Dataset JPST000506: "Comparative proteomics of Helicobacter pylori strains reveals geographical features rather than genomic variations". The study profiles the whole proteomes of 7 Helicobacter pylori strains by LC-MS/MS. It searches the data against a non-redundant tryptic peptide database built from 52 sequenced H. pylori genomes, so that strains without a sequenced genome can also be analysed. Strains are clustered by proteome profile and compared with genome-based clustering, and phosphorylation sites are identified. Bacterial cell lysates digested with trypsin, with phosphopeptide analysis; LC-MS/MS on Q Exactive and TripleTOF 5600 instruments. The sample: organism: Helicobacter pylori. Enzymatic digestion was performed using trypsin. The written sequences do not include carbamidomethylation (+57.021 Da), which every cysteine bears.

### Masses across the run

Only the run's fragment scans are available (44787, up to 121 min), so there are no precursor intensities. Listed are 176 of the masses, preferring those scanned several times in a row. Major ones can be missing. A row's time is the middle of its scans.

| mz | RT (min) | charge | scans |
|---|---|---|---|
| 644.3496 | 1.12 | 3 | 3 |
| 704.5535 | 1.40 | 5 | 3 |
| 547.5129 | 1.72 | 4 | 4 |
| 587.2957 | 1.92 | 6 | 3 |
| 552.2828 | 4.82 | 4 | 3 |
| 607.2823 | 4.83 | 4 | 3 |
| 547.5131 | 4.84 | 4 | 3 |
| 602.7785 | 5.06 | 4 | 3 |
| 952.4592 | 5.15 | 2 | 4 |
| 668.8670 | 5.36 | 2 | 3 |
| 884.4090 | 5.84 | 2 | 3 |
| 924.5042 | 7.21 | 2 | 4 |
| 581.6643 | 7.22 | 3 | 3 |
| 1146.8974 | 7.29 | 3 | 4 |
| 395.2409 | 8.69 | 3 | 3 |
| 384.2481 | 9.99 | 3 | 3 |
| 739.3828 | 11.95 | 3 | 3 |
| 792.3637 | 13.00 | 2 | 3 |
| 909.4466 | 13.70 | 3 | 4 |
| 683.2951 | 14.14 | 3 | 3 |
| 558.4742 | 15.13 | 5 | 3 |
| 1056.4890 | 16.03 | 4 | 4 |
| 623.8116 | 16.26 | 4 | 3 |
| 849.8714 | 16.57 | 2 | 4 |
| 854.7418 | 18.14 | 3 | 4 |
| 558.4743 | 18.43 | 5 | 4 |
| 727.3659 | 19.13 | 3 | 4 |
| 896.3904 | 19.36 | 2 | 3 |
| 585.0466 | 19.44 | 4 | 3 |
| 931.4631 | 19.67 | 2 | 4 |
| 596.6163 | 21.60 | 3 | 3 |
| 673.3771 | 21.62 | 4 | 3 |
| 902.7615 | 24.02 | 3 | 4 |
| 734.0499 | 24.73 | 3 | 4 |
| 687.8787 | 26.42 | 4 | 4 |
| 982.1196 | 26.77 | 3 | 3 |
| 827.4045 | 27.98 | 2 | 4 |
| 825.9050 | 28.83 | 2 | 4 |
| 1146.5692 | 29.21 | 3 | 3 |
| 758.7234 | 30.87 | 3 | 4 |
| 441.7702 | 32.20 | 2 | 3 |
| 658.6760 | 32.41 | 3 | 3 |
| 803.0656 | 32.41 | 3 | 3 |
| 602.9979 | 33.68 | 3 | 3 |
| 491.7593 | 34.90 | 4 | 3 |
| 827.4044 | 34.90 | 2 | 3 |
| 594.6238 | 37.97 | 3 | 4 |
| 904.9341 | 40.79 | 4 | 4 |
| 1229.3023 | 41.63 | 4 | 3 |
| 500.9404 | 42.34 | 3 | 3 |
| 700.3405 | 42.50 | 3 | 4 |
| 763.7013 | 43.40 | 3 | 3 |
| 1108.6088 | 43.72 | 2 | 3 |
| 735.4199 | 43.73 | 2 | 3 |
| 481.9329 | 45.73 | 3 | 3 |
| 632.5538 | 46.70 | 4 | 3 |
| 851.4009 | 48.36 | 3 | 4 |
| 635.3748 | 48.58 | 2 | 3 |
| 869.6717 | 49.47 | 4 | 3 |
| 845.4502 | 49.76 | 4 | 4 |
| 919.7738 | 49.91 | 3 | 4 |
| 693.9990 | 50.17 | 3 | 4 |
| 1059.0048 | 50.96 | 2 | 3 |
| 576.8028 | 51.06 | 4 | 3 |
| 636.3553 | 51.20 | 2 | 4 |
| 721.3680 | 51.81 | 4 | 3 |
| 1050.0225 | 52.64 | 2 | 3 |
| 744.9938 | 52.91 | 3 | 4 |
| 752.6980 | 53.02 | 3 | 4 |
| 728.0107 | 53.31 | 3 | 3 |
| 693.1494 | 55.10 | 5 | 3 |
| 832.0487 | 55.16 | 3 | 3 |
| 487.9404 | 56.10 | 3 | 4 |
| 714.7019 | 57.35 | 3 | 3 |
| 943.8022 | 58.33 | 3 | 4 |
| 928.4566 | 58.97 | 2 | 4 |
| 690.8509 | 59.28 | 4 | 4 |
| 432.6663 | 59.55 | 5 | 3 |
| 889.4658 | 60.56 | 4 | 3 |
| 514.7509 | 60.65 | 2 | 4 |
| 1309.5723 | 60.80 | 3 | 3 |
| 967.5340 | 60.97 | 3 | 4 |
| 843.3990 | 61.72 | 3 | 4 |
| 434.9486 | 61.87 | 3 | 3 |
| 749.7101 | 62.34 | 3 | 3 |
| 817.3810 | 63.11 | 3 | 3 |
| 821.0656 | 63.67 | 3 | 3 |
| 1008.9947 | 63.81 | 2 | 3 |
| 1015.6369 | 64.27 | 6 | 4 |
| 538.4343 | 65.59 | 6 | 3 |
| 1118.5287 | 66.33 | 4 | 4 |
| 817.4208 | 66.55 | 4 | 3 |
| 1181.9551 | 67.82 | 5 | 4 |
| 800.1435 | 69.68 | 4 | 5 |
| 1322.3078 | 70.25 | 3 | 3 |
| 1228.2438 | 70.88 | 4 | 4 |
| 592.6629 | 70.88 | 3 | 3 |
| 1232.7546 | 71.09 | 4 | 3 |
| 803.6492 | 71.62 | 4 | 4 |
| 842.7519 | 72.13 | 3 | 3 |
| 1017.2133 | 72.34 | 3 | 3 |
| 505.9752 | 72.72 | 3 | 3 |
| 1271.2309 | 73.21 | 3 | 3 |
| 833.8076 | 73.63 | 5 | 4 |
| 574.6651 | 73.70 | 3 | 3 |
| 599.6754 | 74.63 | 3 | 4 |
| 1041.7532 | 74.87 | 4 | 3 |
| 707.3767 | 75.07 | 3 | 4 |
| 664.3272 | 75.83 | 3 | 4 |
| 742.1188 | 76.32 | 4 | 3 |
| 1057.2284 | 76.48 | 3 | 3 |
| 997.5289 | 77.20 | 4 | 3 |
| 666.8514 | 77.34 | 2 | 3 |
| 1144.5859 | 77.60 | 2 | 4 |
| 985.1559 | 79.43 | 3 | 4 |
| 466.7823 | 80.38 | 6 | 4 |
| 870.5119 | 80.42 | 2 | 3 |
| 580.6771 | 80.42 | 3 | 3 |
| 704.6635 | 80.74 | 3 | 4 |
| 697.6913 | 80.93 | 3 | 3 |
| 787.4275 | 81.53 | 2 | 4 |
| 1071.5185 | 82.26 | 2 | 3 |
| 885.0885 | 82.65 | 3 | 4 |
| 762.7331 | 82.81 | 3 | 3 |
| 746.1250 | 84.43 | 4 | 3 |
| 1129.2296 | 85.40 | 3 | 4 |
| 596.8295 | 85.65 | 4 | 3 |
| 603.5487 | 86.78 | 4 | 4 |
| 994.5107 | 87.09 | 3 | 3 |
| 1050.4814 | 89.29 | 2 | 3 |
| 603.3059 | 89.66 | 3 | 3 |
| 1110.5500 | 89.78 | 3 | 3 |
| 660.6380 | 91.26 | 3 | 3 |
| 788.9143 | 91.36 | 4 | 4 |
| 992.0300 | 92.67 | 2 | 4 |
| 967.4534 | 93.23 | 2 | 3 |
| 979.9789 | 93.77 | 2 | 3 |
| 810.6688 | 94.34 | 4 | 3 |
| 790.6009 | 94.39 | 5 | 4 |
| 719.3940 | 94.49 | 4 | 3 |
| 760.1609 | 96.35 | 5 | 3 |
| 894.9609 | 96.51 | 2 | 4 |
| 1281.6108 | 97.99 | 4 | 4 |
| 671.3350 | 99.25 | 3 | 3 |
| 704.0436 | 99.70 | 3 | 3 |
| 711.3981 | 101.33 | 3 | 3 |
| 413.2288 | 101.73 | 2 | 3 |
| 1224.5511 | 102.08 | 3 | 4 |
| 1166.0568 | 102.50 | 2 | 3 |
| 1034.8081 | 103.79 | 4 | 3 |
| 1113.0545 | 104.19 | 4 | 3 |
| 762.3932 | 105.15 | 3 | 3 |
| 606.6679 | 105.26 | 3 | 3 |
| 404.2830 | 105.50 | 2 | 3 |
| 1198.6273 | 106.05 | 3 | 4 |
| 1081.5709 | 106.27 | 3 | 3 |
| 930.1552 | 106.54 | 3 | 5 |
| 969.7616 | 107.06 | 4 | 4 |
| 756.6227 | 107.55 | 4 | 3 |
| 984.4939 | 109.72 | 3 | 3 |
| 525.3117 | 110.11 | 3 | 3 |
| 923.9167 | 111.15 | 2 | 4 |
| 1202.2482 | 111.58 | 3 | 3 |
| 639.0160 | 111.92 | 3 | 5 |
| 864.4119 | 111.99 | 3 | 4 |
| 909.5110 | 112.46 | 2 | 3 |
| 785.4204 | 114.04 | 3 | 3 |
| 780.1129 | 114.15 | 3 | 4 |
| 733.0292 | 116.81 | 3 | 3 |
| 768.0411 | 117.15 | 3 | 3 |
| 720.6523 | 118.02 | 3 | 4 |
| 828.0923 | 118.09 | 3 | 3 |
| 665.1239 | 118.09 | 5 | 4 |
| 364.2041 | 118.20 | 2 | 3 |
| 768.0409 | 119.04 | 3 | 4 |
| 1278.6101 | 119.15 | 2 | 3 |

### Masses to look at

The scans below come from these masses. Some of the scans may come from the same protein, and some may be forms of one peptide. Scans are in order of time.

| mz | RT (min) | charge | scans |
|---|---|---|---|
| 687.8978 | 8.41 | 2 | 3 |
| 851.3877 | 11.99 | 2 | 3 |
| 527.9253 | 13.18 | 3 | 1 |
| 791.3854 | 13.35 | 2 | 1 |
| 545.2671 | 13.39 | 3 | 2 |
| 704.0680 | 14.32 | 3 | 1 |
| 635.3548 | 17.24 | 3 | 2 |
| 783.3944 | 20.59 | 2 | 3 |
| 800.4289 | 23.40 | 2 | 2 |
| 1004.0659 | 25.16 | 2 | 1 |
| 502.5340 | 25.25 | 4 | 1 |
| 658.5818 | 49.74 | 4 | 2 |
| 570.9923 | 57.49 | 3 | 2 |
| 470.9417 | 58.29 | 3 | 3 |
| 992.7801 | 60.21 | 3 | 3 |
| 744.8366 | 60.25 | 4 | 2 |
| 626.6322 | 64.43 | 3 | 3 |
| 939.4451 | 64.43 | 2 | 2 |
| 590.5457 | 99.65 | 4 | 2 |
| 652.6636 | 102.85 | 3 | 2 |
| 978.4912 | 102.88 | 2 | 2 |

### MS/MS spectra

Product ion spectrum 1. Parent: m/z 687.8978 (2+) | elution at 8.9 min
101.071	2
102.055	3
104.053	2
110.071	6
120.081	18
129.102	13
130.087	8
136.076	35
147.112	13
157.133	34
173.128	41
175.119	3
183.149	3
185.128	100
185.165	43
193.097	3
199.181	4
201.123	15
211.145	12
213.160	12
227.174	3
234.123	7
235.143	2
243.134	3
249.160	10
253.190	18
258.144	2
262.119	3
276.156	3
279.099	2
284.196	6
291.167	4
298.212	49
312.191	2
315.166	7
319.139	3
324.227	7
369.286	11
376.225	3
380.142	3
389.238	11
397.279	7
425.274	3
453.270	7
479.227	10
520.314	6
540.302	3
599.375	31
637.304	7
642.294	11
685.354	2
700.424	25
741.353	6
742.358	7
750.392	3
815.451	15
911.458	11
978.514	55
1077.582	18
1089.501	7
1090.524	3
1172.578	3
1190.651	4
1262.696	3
Top hit: LALVYDTPLLEK
Conf.: confident, 99%
Not ruled out: none found
Annotated peaks:
102.055	imm(E)
129.102	y1-H2O
130.087	y1-NH3
136.076	imm(Y)
147.112	y1
157.133	a2
183.149	int(PL-CO)
185.128	b2
185.165	int(LV-CO)
199.181	int(LL-CO)
211.145	int(PL)
213.160	int(LV)
227.174	int(LL)
243.134	int(LE)
258.144	y2-H2O
276.156	y2
279.099	int(YD)
284.196	int(ALV)
298.212	b3
312.191	int(TPL)
324.227	int(PLL)
369.286	a4
376.225	int(LVY)
380.142	int(YDT)
389.238	y3
397.279	b4
425.274	int(TPLL)
453.270	int(PLLE)
599.375	y5
700.424	y6
815.451	y7
978.514	y8
1077.582	y9

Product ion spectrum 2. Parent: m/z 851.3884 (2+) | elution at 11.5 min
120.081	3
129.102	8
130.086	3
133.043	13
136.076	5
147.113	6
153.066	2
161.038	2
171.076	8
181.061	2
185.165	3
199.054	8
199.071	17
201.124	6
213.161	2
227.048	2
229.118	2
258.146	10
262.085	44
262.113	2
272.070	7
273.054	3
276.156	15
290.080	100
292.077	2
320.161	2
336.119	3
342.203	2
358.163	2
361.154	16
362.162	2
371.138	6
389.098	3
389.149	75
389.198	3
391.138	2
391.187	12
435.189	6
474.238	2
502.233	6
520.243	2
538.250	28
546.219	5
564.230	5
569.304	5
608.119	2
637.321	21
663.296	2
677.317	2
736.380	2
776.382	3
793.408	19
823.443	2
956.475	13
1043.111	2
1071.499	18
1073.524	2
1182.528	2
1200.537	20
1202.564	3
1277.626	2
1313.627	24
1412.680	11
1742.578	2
Top hit: CEVLEDYGVVFDEK
Conf.: confident, 99%
Not ruled out: none found
Annotated peaks:
120.081	imm(F)
129.102	y1-H2O
130.086	y1-NH3
133.043	a1
136.076	imm(Y)
147.113	y1
185.165	int(VL-CO)
201.124	int(EV-CO)
213.161	int(VL)
229.118	int(EV)
258.146	y2-H2O
262.085	a2
272.070	b2-H2O
276.156	y2
290.080	b2
320.161	int(YGV)
336.119	int(DYG)
342.203	int(EVL)
358.163	int(LED)
361.154	a3
362.162	a3 isotope
371.138	b3-H2O
389.149	b3
391.187	y3
435.189	int(DYGV)
474.238	a4
502.233	b4
520.243	y4-H2O
538.250	y4
637.321	y5
736.380	y6
776.382	y7-NH3
793.408	y7
956.475	y8
1071.499	y9
1182.528	y10-H2O
1200.537	y10
1313.627	y11
1412.680	y12

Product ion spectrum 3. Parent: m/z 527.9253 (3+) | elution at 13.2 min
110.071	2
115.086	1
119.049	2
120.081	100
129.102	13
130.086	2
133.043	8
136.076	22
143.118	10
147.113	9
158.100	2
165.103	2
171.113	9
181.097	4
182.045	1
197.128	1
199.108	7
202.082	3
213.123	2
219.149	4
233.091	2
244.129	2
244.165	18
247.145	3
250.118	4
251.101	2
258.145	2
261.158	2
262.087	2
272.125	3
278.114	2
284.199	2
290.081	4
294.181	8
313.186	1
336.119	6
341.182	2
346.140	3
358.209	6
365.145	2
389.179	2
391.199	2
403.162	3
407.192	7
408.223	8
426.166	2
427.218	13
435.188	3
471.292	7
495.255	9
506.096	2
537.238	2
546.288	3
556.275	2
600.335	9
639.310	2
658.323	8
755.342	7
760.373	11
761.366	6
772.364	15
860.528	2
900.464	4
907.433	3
Top hit: PTIDFTFCEINPK
Conf.: confident, 99%
Not ruled out: none found
Annotated peaks:
120.081	imm(F)
129.102	y1-H2O
130.086	y1-NH3
133.043	imm(C(cam))
147.113	y1
171.113	a2
181.097	b2-H2O
199.108	b2
244.165	y2
262.087	int(CE-CO)
284.199	a3
290.081	int(CE)
294.181	b3-H2O
341.182	y3-NH3
358.209	y3
403.162	int(CEI)
427.218	b4
471.292	y4
556.275	b5-H2O
600.335	y5
907.433	y7
Another precursor seems to contribute: YDGVMFVNYSNFK (3+, m/z 528.58): b3 336.119, y3 408.223, b4 435.188, y4 495.255, y5 658.323, y6 772.364

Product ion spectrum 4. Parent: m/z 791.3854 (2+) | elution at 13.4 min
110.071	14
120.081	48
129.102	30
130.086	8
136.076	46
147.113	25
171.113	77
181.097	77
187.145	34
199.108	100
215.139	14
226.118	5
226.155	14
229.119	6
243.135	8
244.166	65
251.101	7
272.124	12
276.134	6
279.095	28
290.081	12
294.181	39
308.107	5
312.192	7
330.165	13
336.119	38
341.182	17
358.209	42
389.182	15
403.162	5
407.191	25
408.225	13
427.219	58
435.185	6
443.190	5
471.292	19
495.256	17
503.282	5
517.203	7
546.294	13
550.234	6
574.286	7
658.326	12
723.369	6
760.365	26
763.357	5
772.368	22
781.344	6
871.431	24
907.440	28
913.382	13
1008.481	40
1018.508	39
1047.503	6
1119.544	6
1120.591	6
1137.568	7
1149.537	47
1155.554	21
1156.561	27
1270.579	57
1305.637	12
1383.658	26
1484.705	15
The same neutral mass as scan 3, at another charge and at about the same time. Shared peaks include scan 3's b2, b4, y1, y2, y3, y4 and y7.
Top hit: PTIDFTFCEINPK
Conf.: confident, 99%
Not ruled out: none found
Annotated peaks:
120.081	imm(F)
129.102	y1-H2O
130.086	y1-NH3
147.113	y1
171.113	a2
181.097	b2-H2O
187.145	int(TI-CO)
199.108	b2
215.139	int(TI)
226.155	y2-H2O
229.119	int(ID)
243.135	int(EI)
244.166	y2
290.081	int(CE)
294.181	b3-H2O
308.107	int(FC)
312.192	b3
330.165	int(TID)
341.182	y3-NH3
358.209	y3
403.162	int(CEI)
427.219	b4
471.292	y4
517.203	int(CEIN)
546.294	a5
550.234	int(FCEI)
574.286	b5
760.365	y6
907.440	y7
1008.481	y8
1155.554	y9
1156.561	y9 isotope
1270.579	y10
1383.658	y11
1484.705	y12
Another precursor seems to contribute: YDGVMFVNYSNFK (2+, m/z 792.36): b2 279.095, b3 336.119, y3 408.225, b4 435.185, y4 495.256, y5 658.326, y6 772.368, y7 871.431, y8 1018.508, y9 1149.537, y11 1305.637

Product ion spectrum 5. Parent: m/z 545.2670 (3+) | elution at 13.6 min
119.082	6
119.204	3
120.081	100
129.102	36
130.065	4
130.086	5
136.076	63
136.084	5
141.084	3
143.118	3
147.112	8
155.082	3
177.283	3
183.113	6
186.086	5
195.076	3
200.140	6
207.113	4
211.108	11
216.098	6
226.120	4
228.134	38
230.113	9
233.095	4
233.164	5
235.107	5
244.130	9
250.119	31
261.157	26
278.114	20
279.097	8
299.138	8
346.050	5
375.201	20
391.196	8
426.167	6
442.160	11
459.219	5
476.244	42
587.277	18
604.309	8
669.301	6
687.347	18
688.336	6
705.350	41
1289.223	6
Top hit: INYYDFLTQTNNK
Conf.: confident, 99%
Not ruled out: none found
Annotated peaks:
120.081	imm(F)
129.102	y1-H2O
130.086	y1-NH3
136.076	imm(Y)
147.112	y1
200.140	a2
211.108	b2-NH3
216.098	int(TN)
228.134	b2
230.113	y4-NH3++
244.130	y2-NH3
250.119	int(NY-CO)
261.157	y2
278.114	int(NY)
279.097	int(YD)
375.201	y3
391.196	b3
426.167	int(YDF)
442.160	int(YYD)
459.219	y4-NH3
476.244	y4
587.277	y5-NH3
604.309	y5
687.347	y6-H2O
705.350	y6

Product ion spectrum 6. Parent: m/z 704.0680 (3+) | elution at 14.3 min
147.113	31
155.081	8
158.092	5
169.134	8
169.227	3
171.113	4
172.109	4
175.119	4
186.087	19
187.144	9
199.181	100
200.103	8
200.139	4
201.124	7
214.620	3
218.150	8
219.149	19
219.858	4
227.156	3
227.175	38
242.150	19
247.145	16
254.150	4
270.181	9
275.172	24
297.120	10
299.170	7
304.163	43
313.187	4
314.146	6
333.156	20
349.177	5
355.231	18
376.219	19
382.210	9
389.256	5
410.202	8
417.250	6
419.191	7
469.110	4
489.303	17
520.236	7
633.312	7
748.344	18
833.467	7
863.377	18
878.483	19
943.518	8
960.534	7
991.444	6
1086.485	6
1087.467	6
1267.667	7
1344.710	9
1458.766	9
Top hit: ILQANIIDNDRILEITGAK
Conf.: probable, 90%
Not ruled out: none found
Annotated peaks:
147.113	y1
158.092	int(AN-CO)
172.109	int(QA-CO)
186.087	int(AN)
199.181	a2
200.103	int(QA)
200.139	y2-H2O
201.124	y2-NH3
218.150	y2
227.175	b2
242.150	int(LQ)
275.172	y3
299.170	int(ANI)
313.187	int(LQA)
314.146	int(QAN)
355.231	b3
376.219	y4
489.303	y5
878.483	y16++
1344.710	y12

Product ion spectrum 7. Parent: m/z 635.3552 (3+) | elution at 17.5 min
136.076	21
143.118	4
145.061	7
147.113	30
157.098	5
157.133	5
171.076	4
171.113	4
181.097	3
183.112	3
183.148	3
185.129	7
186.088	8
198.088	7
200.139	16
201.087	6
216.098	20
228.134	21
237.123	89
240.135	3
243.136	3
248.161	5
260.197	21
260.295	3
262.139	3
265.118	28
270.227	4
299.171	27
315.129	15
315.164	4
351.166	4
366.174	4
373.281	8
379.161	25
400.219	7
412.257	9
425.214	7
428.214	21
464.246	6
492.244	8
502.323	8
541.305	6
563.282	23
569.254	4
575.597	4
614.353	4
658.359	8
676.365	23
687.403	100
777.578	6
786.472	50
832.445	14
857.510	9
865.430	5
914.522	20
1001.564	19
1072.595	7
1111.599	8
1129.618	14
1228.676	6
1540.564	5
Top hit: TYNIAIVGASGAVGQELIK
Conf.: confident, 99%
Not ruled out: none found
Annotated peaks:
136.076	imm(Y)
143.118	int(AV-CO)
145.061	int(SG)
147.113	y1
157.098	int(VG)
157.133	int(IA-CO)
171.113	int(AV)
185.129	int(IA)
186.088	int(GQ)
198.088	int(GAS-H2O)
200.139	int(NI-CO)
216.098	int(GAS)
228.134	int(NI)
237.123	a2
243.136	int(EL)
260.197	y2
265.118	b2
299.171	int(NIA)
315.129	int(GQE)
315.164	int(VGAS)
351.166	a3
373.281	y3
379.161	b3
412.257	int(NIAI)
428.214	int(GQEL)
464.246	a4
492.244	b4
502.323	y4
563.282	b5
658.359	b6-H2O
676.365	b6
687.403	y6
786.472	y7
857.510	y8
914.522	y9
1001.564	y10
1072.595	y11
1111.599	y12-H2O
1129.618	y12
1228.676	y13

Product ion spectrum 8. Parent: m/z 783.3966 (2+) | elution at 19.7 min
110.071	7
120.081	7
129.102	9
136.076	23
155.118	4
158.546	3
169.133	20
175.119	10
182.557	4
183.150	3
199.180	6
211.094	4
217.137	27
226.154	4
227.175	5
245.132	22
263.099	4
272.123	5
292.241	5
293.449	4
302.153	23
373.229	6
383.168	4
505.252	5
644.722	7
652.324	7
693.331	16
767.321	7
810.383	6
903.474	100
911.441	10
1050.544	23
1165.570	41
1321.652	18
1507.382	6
Top hit: IMGVDFPISATCVR
Conf.: confident, 99%
Not ruled out: none found
Annotated peaks:
120.081	imm(F)
175.119	y1
217.137	a2
245.132	b2
263.099	int(DF)
272.123	int(GVD)
302.153	b3
652.324	y12-H2O++
693.331	y6
903.474	y8
1050.544	y9
1165.570	y10
1321.652	y12

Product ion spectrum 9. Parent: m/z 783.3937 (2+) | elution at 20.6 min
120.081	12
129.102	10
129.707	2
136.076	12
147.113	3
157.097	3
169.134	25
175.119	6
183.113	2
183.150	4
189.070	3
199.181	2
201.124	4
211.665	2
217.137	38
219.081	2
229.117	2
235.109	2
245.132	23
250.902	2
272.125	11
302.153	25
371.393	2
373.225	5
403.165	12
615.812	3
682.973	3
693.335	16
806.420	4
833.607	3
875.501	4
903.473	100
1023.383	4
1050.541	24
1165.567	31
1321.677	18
Same precursor as scan 8. Shared peaks include scan 8's b2, b3, y1, y6, y8, y9 and y10.
Top hit: IMGVDFPISATCVR
Conf.: confident, 99%
Not ruled out: none found
Annotated peaks:
120.081	imm(F)
129.102	int(GV-CO)
157.097	int(GV)
175.119	y1
183.113	int(IS-H2O)
189.070	int(MG)
201.124	int(IS)
217.137	a2
245.132	b2
272.125	int(GVD)
302.153	b3
403.165	int(MGVD)
693.335	y6
806.420	y7
903.473	y8
1050.541	y9
1165.567	y10

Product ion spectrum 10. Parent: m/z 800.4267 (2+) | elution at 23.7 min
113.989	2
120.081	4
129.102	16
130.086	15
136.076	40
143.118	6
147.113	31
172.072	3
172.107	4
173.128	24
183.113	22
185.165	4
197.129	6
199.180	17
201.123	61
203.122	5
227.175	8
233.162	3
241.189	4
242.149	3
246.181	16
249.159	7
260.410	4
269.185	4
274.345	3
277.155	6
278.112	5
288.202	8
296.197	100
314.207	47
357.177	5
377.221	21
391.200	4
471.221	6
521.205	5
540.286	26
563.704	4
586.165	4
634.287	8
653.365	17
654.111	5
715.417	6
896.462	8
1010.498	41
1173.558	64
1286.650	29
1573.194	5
Top hit: ISLLYNNELYMVK
Conf.: confident, 99%
Not ruled out: none found
Annotated peaks:
129.102	y1-H2O
130.086	y1-NH3
136.076	imm(Y)
147.113	y1
173.128	a2
183.113	b2-H2O
199.180	int(LL-CO)
201.123	b2
227.175	int(LL)
246.181	y2
249.159	int(LY-CO)
277.155	int(LY)
278.112	int(YN)
296.197	b3-H2O
314.207	b3
357.177	int(NEL)
377.221	y3
391.200	int(LYN)
471.221	int(NNEL)
521.205	int(YNNE)
540.286	y4
653.365	y5
1010.498	y8
1173.558	y9
1286.650	y10

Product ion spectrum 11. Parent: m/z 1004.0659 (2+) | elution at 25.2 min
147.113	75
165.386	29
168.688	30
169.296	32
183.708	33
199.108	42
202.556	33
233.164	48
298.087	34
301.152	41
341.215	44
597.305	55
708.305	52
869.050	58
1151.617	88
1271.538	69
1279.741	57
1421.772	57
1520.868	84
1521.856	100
Top hit: SGVGSVGAISNHLIEVNLLK
Conf.: probable, 90%
Not ruled out: none found
Annotated peaks:
147.113	y1
301.152	b4
341.215	int(NLL)
597.305	b8-H2O
1279.741	y11
1520.868	y14
1521.856	y14 isotope

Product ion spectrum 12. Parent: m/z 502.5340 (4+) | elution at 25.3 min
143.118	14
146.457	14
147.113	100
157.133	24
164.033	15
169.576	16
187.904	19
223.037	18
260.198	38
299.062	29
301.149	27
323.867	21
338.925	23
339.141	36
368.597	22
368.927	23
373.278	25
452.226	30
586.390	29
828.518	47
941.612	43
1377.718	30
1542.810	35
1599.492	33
Top hit: SGVGSVGAISNHLIEVNLLK
Conf.: probable, 90%
Not ruled out: none found
Annotated peaks:
147.113	y1
260.198	y2
301.149	b4
339.141	int(SNH)
373.278	y3
452.226	int(ISNH)
586.390	y5
828.518	y7
941.612	y8

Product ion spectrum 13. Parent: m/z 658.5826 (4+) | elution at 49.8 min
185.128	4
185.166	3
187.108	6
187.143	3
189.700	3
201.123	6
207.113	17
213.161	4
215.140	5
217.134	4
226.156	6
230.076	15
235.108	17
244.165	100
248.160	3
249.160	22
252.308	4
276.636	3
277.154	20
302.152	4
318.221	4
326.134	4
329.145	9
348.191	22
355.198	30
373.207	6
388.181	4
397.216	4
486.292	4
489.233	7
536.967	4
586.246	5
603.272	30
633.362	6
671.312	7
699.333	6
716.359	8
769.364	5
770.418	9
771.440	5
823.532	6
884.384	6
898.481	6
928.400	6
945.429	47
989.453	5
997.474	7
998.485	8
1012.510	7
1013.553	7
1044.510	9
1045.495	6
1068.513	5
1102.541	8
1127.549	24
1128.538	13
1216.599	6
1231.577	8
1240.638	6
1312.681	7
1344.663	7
Top hit: SGKDTNLNDVLYAIDNQHFIEPK
Conf.: confident, 99%
Not ruled out: none found
Annotated peaks:
185.128	int(AI)
185.166	int(VL-CO)
187.108	y3++
207.113	int(YA-CO)
213.161	int(VL)
226.156	y2-H2O
230.076	int(ND)
235.108	int(YA)
244.165	y2
249.160	int(LY-CO)
277.154	int(LY)
329.145	int(NDV)
348.191	int(LYA)
355.198	y3-H2O
373.207	y3
388.181	b4
486.292	y4
489.233	b5
586.246	b6-NH3
603.272	b6
633.362	y5
699.333	b7-NH3
716.359	b7
770.418	y6
898.481	y7
928.400	b9-NH3
945.429	b9
1012.510	y8
1044.510	b10
1127.549	y9
1128.538	y9 isotope
1240.638	y10

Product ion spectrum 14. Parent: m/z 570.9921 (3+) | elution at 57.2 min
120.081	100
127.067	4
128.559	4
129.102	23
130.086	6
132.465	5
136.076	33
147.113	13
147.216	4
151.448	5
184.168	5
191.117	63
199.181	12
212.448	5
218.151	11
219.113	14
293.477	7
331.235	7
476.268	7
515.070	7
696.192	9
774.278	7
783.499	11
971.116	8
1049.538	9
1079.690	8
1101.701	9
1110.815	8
Top hit: AFLLTHNMPLLELAK
Conf.: probable, 90%
Not ruled out: none found
Annotated peaks:
120.081	imm(F)
129.102	y1-H2O
130.086	y1-NH3
147.113	y1
191.117	a2
218.151	y2
219.113	b2
331.235	y3
783.499	y7

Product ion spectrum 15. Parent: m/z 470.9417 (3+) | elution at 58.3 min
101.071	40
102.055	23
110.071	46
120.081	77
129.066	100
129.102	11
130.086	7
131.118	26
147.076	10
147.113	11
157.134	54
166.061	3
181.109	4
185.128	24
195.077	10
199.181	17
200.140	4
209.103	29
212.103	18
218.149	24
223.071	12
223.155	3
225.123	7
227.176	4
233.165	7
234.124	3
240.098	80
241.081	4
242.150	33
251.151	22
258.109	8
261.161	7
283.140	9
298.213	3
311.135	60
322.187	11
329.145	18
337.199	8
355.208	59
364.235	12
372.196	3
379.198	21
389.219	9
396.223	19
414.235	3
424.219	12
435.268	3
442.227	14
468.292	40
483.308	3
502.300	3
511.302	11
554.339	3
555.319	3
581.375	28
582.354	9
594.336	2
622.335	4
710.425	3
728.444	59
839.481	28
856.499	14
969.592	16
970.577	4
Top hit: EQAILQFLLHAK
Conf.: confident, 99%
Not ruled out: none found
Annotated peaks:
101.071	imm(Q)
102.055	a1
110.071	imm(H)
120.081	imm(F)
129.102	y1-H2O
130.086	y1-NH3
147.113	y1
157.134	int(AI-CO)
181.109	int(HA-CO)
185.128	int(AI)
199.181	int(IL-CO)
200.140	y2-H2O
209.103	int(HA)
218.149	y2
223.155	int(LH-CO)
227.176	int(IL)
233.165	int(FL-CO)
240.098	b2-H2O
241.081	b2-NH3
242.150	int(LQ)
251.151	int(LH)
258.109	b2
261.161	int(FL)
298.213	int(AIL)
311.135	b3-H2O
322.187	int(LHA)
329.145	b3
337.199	y3-H2O
355.208	y3
364.235	int(LLH)
389.219	int(LQF)
414.235	a4
424.219	b4-H2O
435.268	int(LLHA)
442.227	b4
468.292	y4
502.300	int(ILQF)
511.302	int(FLLH)
555.319	b5
581.375	y5
728.444	y6
839.481	y7-NH3
856.499	y7
969.592	y8

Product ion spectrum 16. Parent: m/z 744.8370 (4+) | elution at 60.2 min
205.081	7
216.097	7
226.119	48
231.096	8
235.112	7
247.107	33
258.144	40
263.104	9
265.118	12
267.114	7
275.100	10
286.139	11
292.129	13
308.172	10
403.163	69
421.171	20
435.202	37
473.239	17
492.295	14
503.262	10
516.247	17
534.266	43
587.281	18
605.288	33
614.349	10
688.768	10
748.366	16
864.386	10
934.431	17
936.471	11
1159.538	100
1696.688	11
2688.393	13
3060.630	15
Top hit: EYQIAPIFDCGSCLYPQADDVVCQK
Conf.: probable, 90%
Not ruled out: none found
Annotated peaks:
226.119	int(PQ)
235.112	int(FD-CO)
258.144	y2-NH3
263.104	int(FD)
265.118	a2
275.100	b2-H2O
292.129	int(YQ)
403.163	b3-H2O
421.171	b3
435.202	y3
473.239	int(PIFD)
516.247	b4-H2O
587.281	b5-H2O
605.288	b5
748.366	y6
934.431	y8
1159.538	y10

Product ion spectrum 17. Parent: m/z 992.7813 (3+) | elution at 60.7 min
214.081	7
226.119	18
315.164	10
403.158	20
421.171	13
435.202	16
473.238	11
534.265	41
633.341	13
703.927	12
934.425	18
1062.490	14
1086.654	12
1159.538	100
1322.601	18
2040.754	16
The same neutral mass as scan 16, at another charge. Shared peaks include scan 16's b3, y3, y8 and y10.
Top hit: EYQIAPIFDCGSCLYPQADDVVCQK
Conf.: probable, 90%
Not ruled out: none found
Annotated peaks:
226.119	int(PQ)
403.158	b3-H2O
421.171	b3
435.202	y3
473.238	int(PIFD)
633.341	y5
934.425	y8
1062.490	y9
1159.538	y10
1322.601	y11

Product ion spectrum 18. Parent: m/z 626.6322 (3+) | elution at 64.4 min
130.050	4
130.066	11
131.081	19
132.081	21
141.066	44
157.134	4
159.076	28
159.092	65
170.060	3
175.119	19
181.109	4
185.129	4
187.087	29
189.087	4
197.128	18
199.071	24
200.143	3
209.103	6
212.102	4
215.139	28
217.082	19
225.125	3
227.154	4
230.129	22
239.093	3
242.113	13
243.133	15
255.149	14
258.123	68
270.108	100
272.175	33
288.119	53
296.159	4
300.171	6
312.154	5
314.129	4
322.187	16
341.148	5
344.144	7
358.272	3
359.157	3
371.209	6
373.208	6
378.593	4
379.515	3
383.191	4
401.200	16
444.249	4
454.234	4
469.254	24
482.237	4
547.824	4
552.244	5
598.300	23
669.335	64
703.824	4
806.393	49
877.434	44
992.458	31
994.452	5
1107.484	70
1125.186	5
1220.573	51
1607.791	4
Top hit: ASEIAWLDDAHAEFFR
Conf.: confident, 99%
Not ruled out: none found
Annotated peaks:
131.081	a2
141.066	b2-H2O
157.134	int(IA-CO)
159.076	b2
159.092	imm(W)
175.119	y1
181.109	int(AH-CO)
185.129	int(IA)
189.087	int(SE-CO)
199.071	int(SE-H2O)
209.103	int(AH)
215.139	int(EI-CO)
217.082	int(SE)
225.125	int(EI-H2O)
230.129	int(AW-CO)
243.133	int(EI)
258.123	int(AW)
270.108	b3-H2O
272.175	int(WL-CO)
288.119	b3
300.171	int(WL)
322.187	y2
344.144	int(LDD)
371.209	int(IAW)
373.208	a4
383.191	b4-H2O
401.200	b4
454.234	b5-H2O
469.254	y3
598.300	y4
669.335	y5
703.824	y11++
806.393	y6
877.434	y7
992.458	y8
1107.484	y9
1220.573	y10

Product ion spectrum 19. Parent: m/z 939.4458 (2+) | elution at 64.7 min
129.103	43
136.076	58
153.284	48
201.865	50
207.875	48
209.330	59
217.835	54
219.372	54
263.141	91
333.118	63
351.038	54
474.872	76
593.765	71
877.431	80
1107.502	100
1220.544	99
Top hit: ASEIAWLDDAHAEFFR
Conf.: possible, 60%
Not ruled out: none found
Annotated peaks:
877.431	y7
1107.502	y9
1220.544	y10

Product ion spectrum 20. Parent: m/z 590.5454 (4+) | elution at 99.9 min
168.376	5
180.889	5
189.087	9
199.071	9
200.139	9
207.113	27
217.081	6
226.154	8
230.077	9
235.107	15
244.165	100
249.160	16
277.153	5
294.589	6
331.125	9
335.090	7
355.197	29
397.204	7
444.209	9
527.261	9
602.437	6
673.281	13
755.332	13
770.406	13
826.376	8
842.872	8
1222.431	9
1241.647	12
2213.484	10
Against scan 13, the neutral mass is about 272.15 Da lighter. The peaks in common include that scan's y2. Moved by the same mass: scan 13's b5 to 217.081 (b2 here), b6 to 331.125 (b3 here), b7 to 444.209 (b4 here), b9 to 673.281 (b6 here).
Top hit: DTNLNDVLYAIDNQHFIEPK
Conf.: probable, 90%
Not ruled out: none found
Annotated peaks:
189.087	a2
199.071	b2-H2O
207.113	int(YA-CO)
217.081	b2
226.154	y2-H2O
230.077	int(ND)
235.107	int(YA)
244.165	y2
249.160	int(LY-CO)
277.153	int(LY)
331.125	b3
355.197	y3-H2O
444.209	b4
527.261	int(HFIE)
673.281	b6

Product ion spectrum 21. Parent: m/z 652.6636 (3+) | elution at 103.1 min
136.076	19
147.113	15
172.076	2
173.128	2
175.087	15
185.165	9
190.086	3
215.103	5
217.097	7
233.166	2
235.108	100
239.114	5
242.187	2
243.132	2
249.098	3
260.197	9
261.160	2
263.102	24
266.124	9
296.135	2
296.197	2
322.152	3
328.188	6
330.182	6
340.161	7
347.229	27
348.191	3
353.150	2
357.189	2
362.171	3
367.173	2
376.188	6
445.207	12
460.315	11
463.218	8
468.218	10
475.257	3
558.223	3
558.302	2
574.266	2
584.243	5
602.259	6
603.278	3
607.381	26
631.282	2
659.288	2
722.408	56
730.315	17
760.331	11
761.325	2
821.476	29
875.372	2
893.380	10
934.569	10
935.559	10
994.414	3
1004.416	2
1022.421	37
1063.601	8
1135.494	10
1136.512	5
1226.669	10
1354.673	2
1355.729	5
Top hit: DFTTHQYELVDFLSLK
Conf.: confident, 99%
Not ruled out: none found
Annotated peaks:
136.076	imm(Y)
147.113	y1
215.103	int(VD)
233.166	int(FL-CO)
235.108	a2
239.114	int(TH)
242.187	y2-H2O
243.132	int(EL)
260.197	y2
261.160	int(FL)
263.102	b2
266.124	int(HQ)
322.152	int(TTH-H2O)
328.188	int(LVD)
330.182	int(FLS-H2O)
340.161	int(TTH)
347.229	y3
348.191	int(FLS)
362.171	int(VDF)
367.173	int(THQ)
376.188	int(DFL)
460.315	y4
463.218	int(DFLS)
468.218	int(TTHQ)
475.257	int(LVDF)
558.223	int(HQYE)
574.266	a5
584.243	b5-H2O
602.259	b5
607.381	y5
722.408	y6
730.315	b6
821.476	y7
875.372	b7-H2O
893.380	b7
934.569	y8
935.559	y8 isotope
994.414	a8
1004.416	b8-H2O
1022.421	b8
1063.601	y9
1135.494	b9
1136.512	b9 isotope
1226.669	y10

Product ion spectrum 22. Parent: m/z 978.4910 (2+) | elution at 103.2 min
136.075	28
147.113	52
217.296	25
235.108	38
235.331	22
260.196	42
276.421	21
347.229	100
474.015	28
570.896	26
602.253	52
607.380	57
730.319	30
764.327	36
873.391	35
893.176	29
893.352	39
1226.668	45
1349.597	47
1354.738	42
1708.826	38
The same neutral mass as scan 21, at another charge and at about the same time. Shared peaks include that scan's b5, b6, y1, y2, y3, y5 and y10.
Top hit: DFTTHQYELVDFLSLK
Conf.: probable, 90%
Not ruled out: none found
Annotated peaks:
136.075	imm(Y)
147.113	y1
235.108	a2
260.196	y2
347.229	y3
602.253	b5
607.380	y5
730.319	b6
1226.668	y10
1349.597	b11
1354.738	y11

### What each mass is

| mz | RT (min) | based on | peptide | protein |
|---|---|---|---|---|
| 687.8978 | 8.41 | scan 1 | LALVYDTPLLEK | Succinyldiaminopimelate transaminase (A0A7K1P1V2) |
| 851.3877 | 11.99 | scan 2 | CEVLEDYGVVFDEK | HP_0267 |
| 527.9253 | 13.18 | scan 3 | PTIDFTFCEINPK | ctkA |
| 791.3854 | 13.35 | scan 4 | PTIDFTFCEINPK | ctkA |
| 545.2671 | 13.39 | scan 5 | INYYDFLTQTNNK | ctkA |
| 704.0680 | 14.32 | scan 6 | ILQANIIDNDRILEITGAK | Fibronectin-binding domain-containing protein (A0ABD7CF26) |
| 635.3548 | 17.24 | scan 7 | TYNIAIVGASGAVGQELIK | a variant or close relative of asd |
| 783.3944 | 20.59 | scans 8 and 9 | IMGVDFPISATCVR | asd |
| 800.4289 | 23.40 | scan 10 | ISLLYNNELYMVK | a variant or close relative of ctkA |
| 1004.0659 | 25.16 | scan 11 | SGVGSVGAISNHLIEVNLLK | HP_0267 |
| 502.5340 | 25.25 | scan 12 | SGVGSVGAISNHLIEVNLLK | HP_0267 |
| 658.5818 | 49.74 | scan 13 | SGKDTNLNDVLYAIDNQHFIEPK | ctkA |
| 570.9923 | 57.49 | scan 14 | AFLLTHNMPLLELAK | HP_0267 |
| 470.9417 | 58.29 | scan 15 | EQAILQFLLHAK | HP_0267 |
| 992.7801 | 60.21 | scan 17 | EYQIAPIFDCGSCLYPQADDVVCQK | ctkA |
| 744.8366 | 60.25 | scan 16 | EYQIAPIFDCGSCLYPQADDVVCQK | ctkA |
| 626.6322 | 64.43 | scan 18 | ASEIAWLDDAHAEFFR | a variant or close relative of Succinyldiaminopimelate transaminase (A0A7K1P1V2) |
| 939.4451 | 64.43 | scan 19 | ASEIAWLDDAHAEFFR (uncertain) | a variant or close relative of Succinyldiaminopimelate transaminase (A0A7K1P1V2), if the peptide is right |
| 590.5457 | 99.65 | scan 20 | DTNLNDVLYAIDNQHFIEPK | ctkA |
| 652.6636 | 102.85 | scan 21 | DFTTHQYELVDFLSLK | ctkA |
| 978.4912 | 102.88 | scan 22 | DFTTHQYELVDFLSLK | ctkA |

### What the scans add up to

- Scans 1 and 18: 2 peptides of Succinyldiaminopimelate transaminase (F7218_07455, A0A7K1P1V2) or of its close relatives. Scan 19 may belong here too.
- Scans 2, 11, 12, 14 and 15: 4 peptides of Adenosine deaminase (HP_0267, O25046). These scans cover residues 17-30, 114-133, 330-344 and 385-396 of its 409 residues.
- Scans 3, 4, 5, 10, 13, 16, 17, 20, 21 and 22: 7 peptides of Serine/threonine-protein kinase CtkA (ctkA, Q9ZKJ5) or of its close relatives.
- Scans 7, 8 and 9: 2 peptides of Aspartate-semialdehyde dehydrogenase (asd, Q9ZK28) or of its close relatives.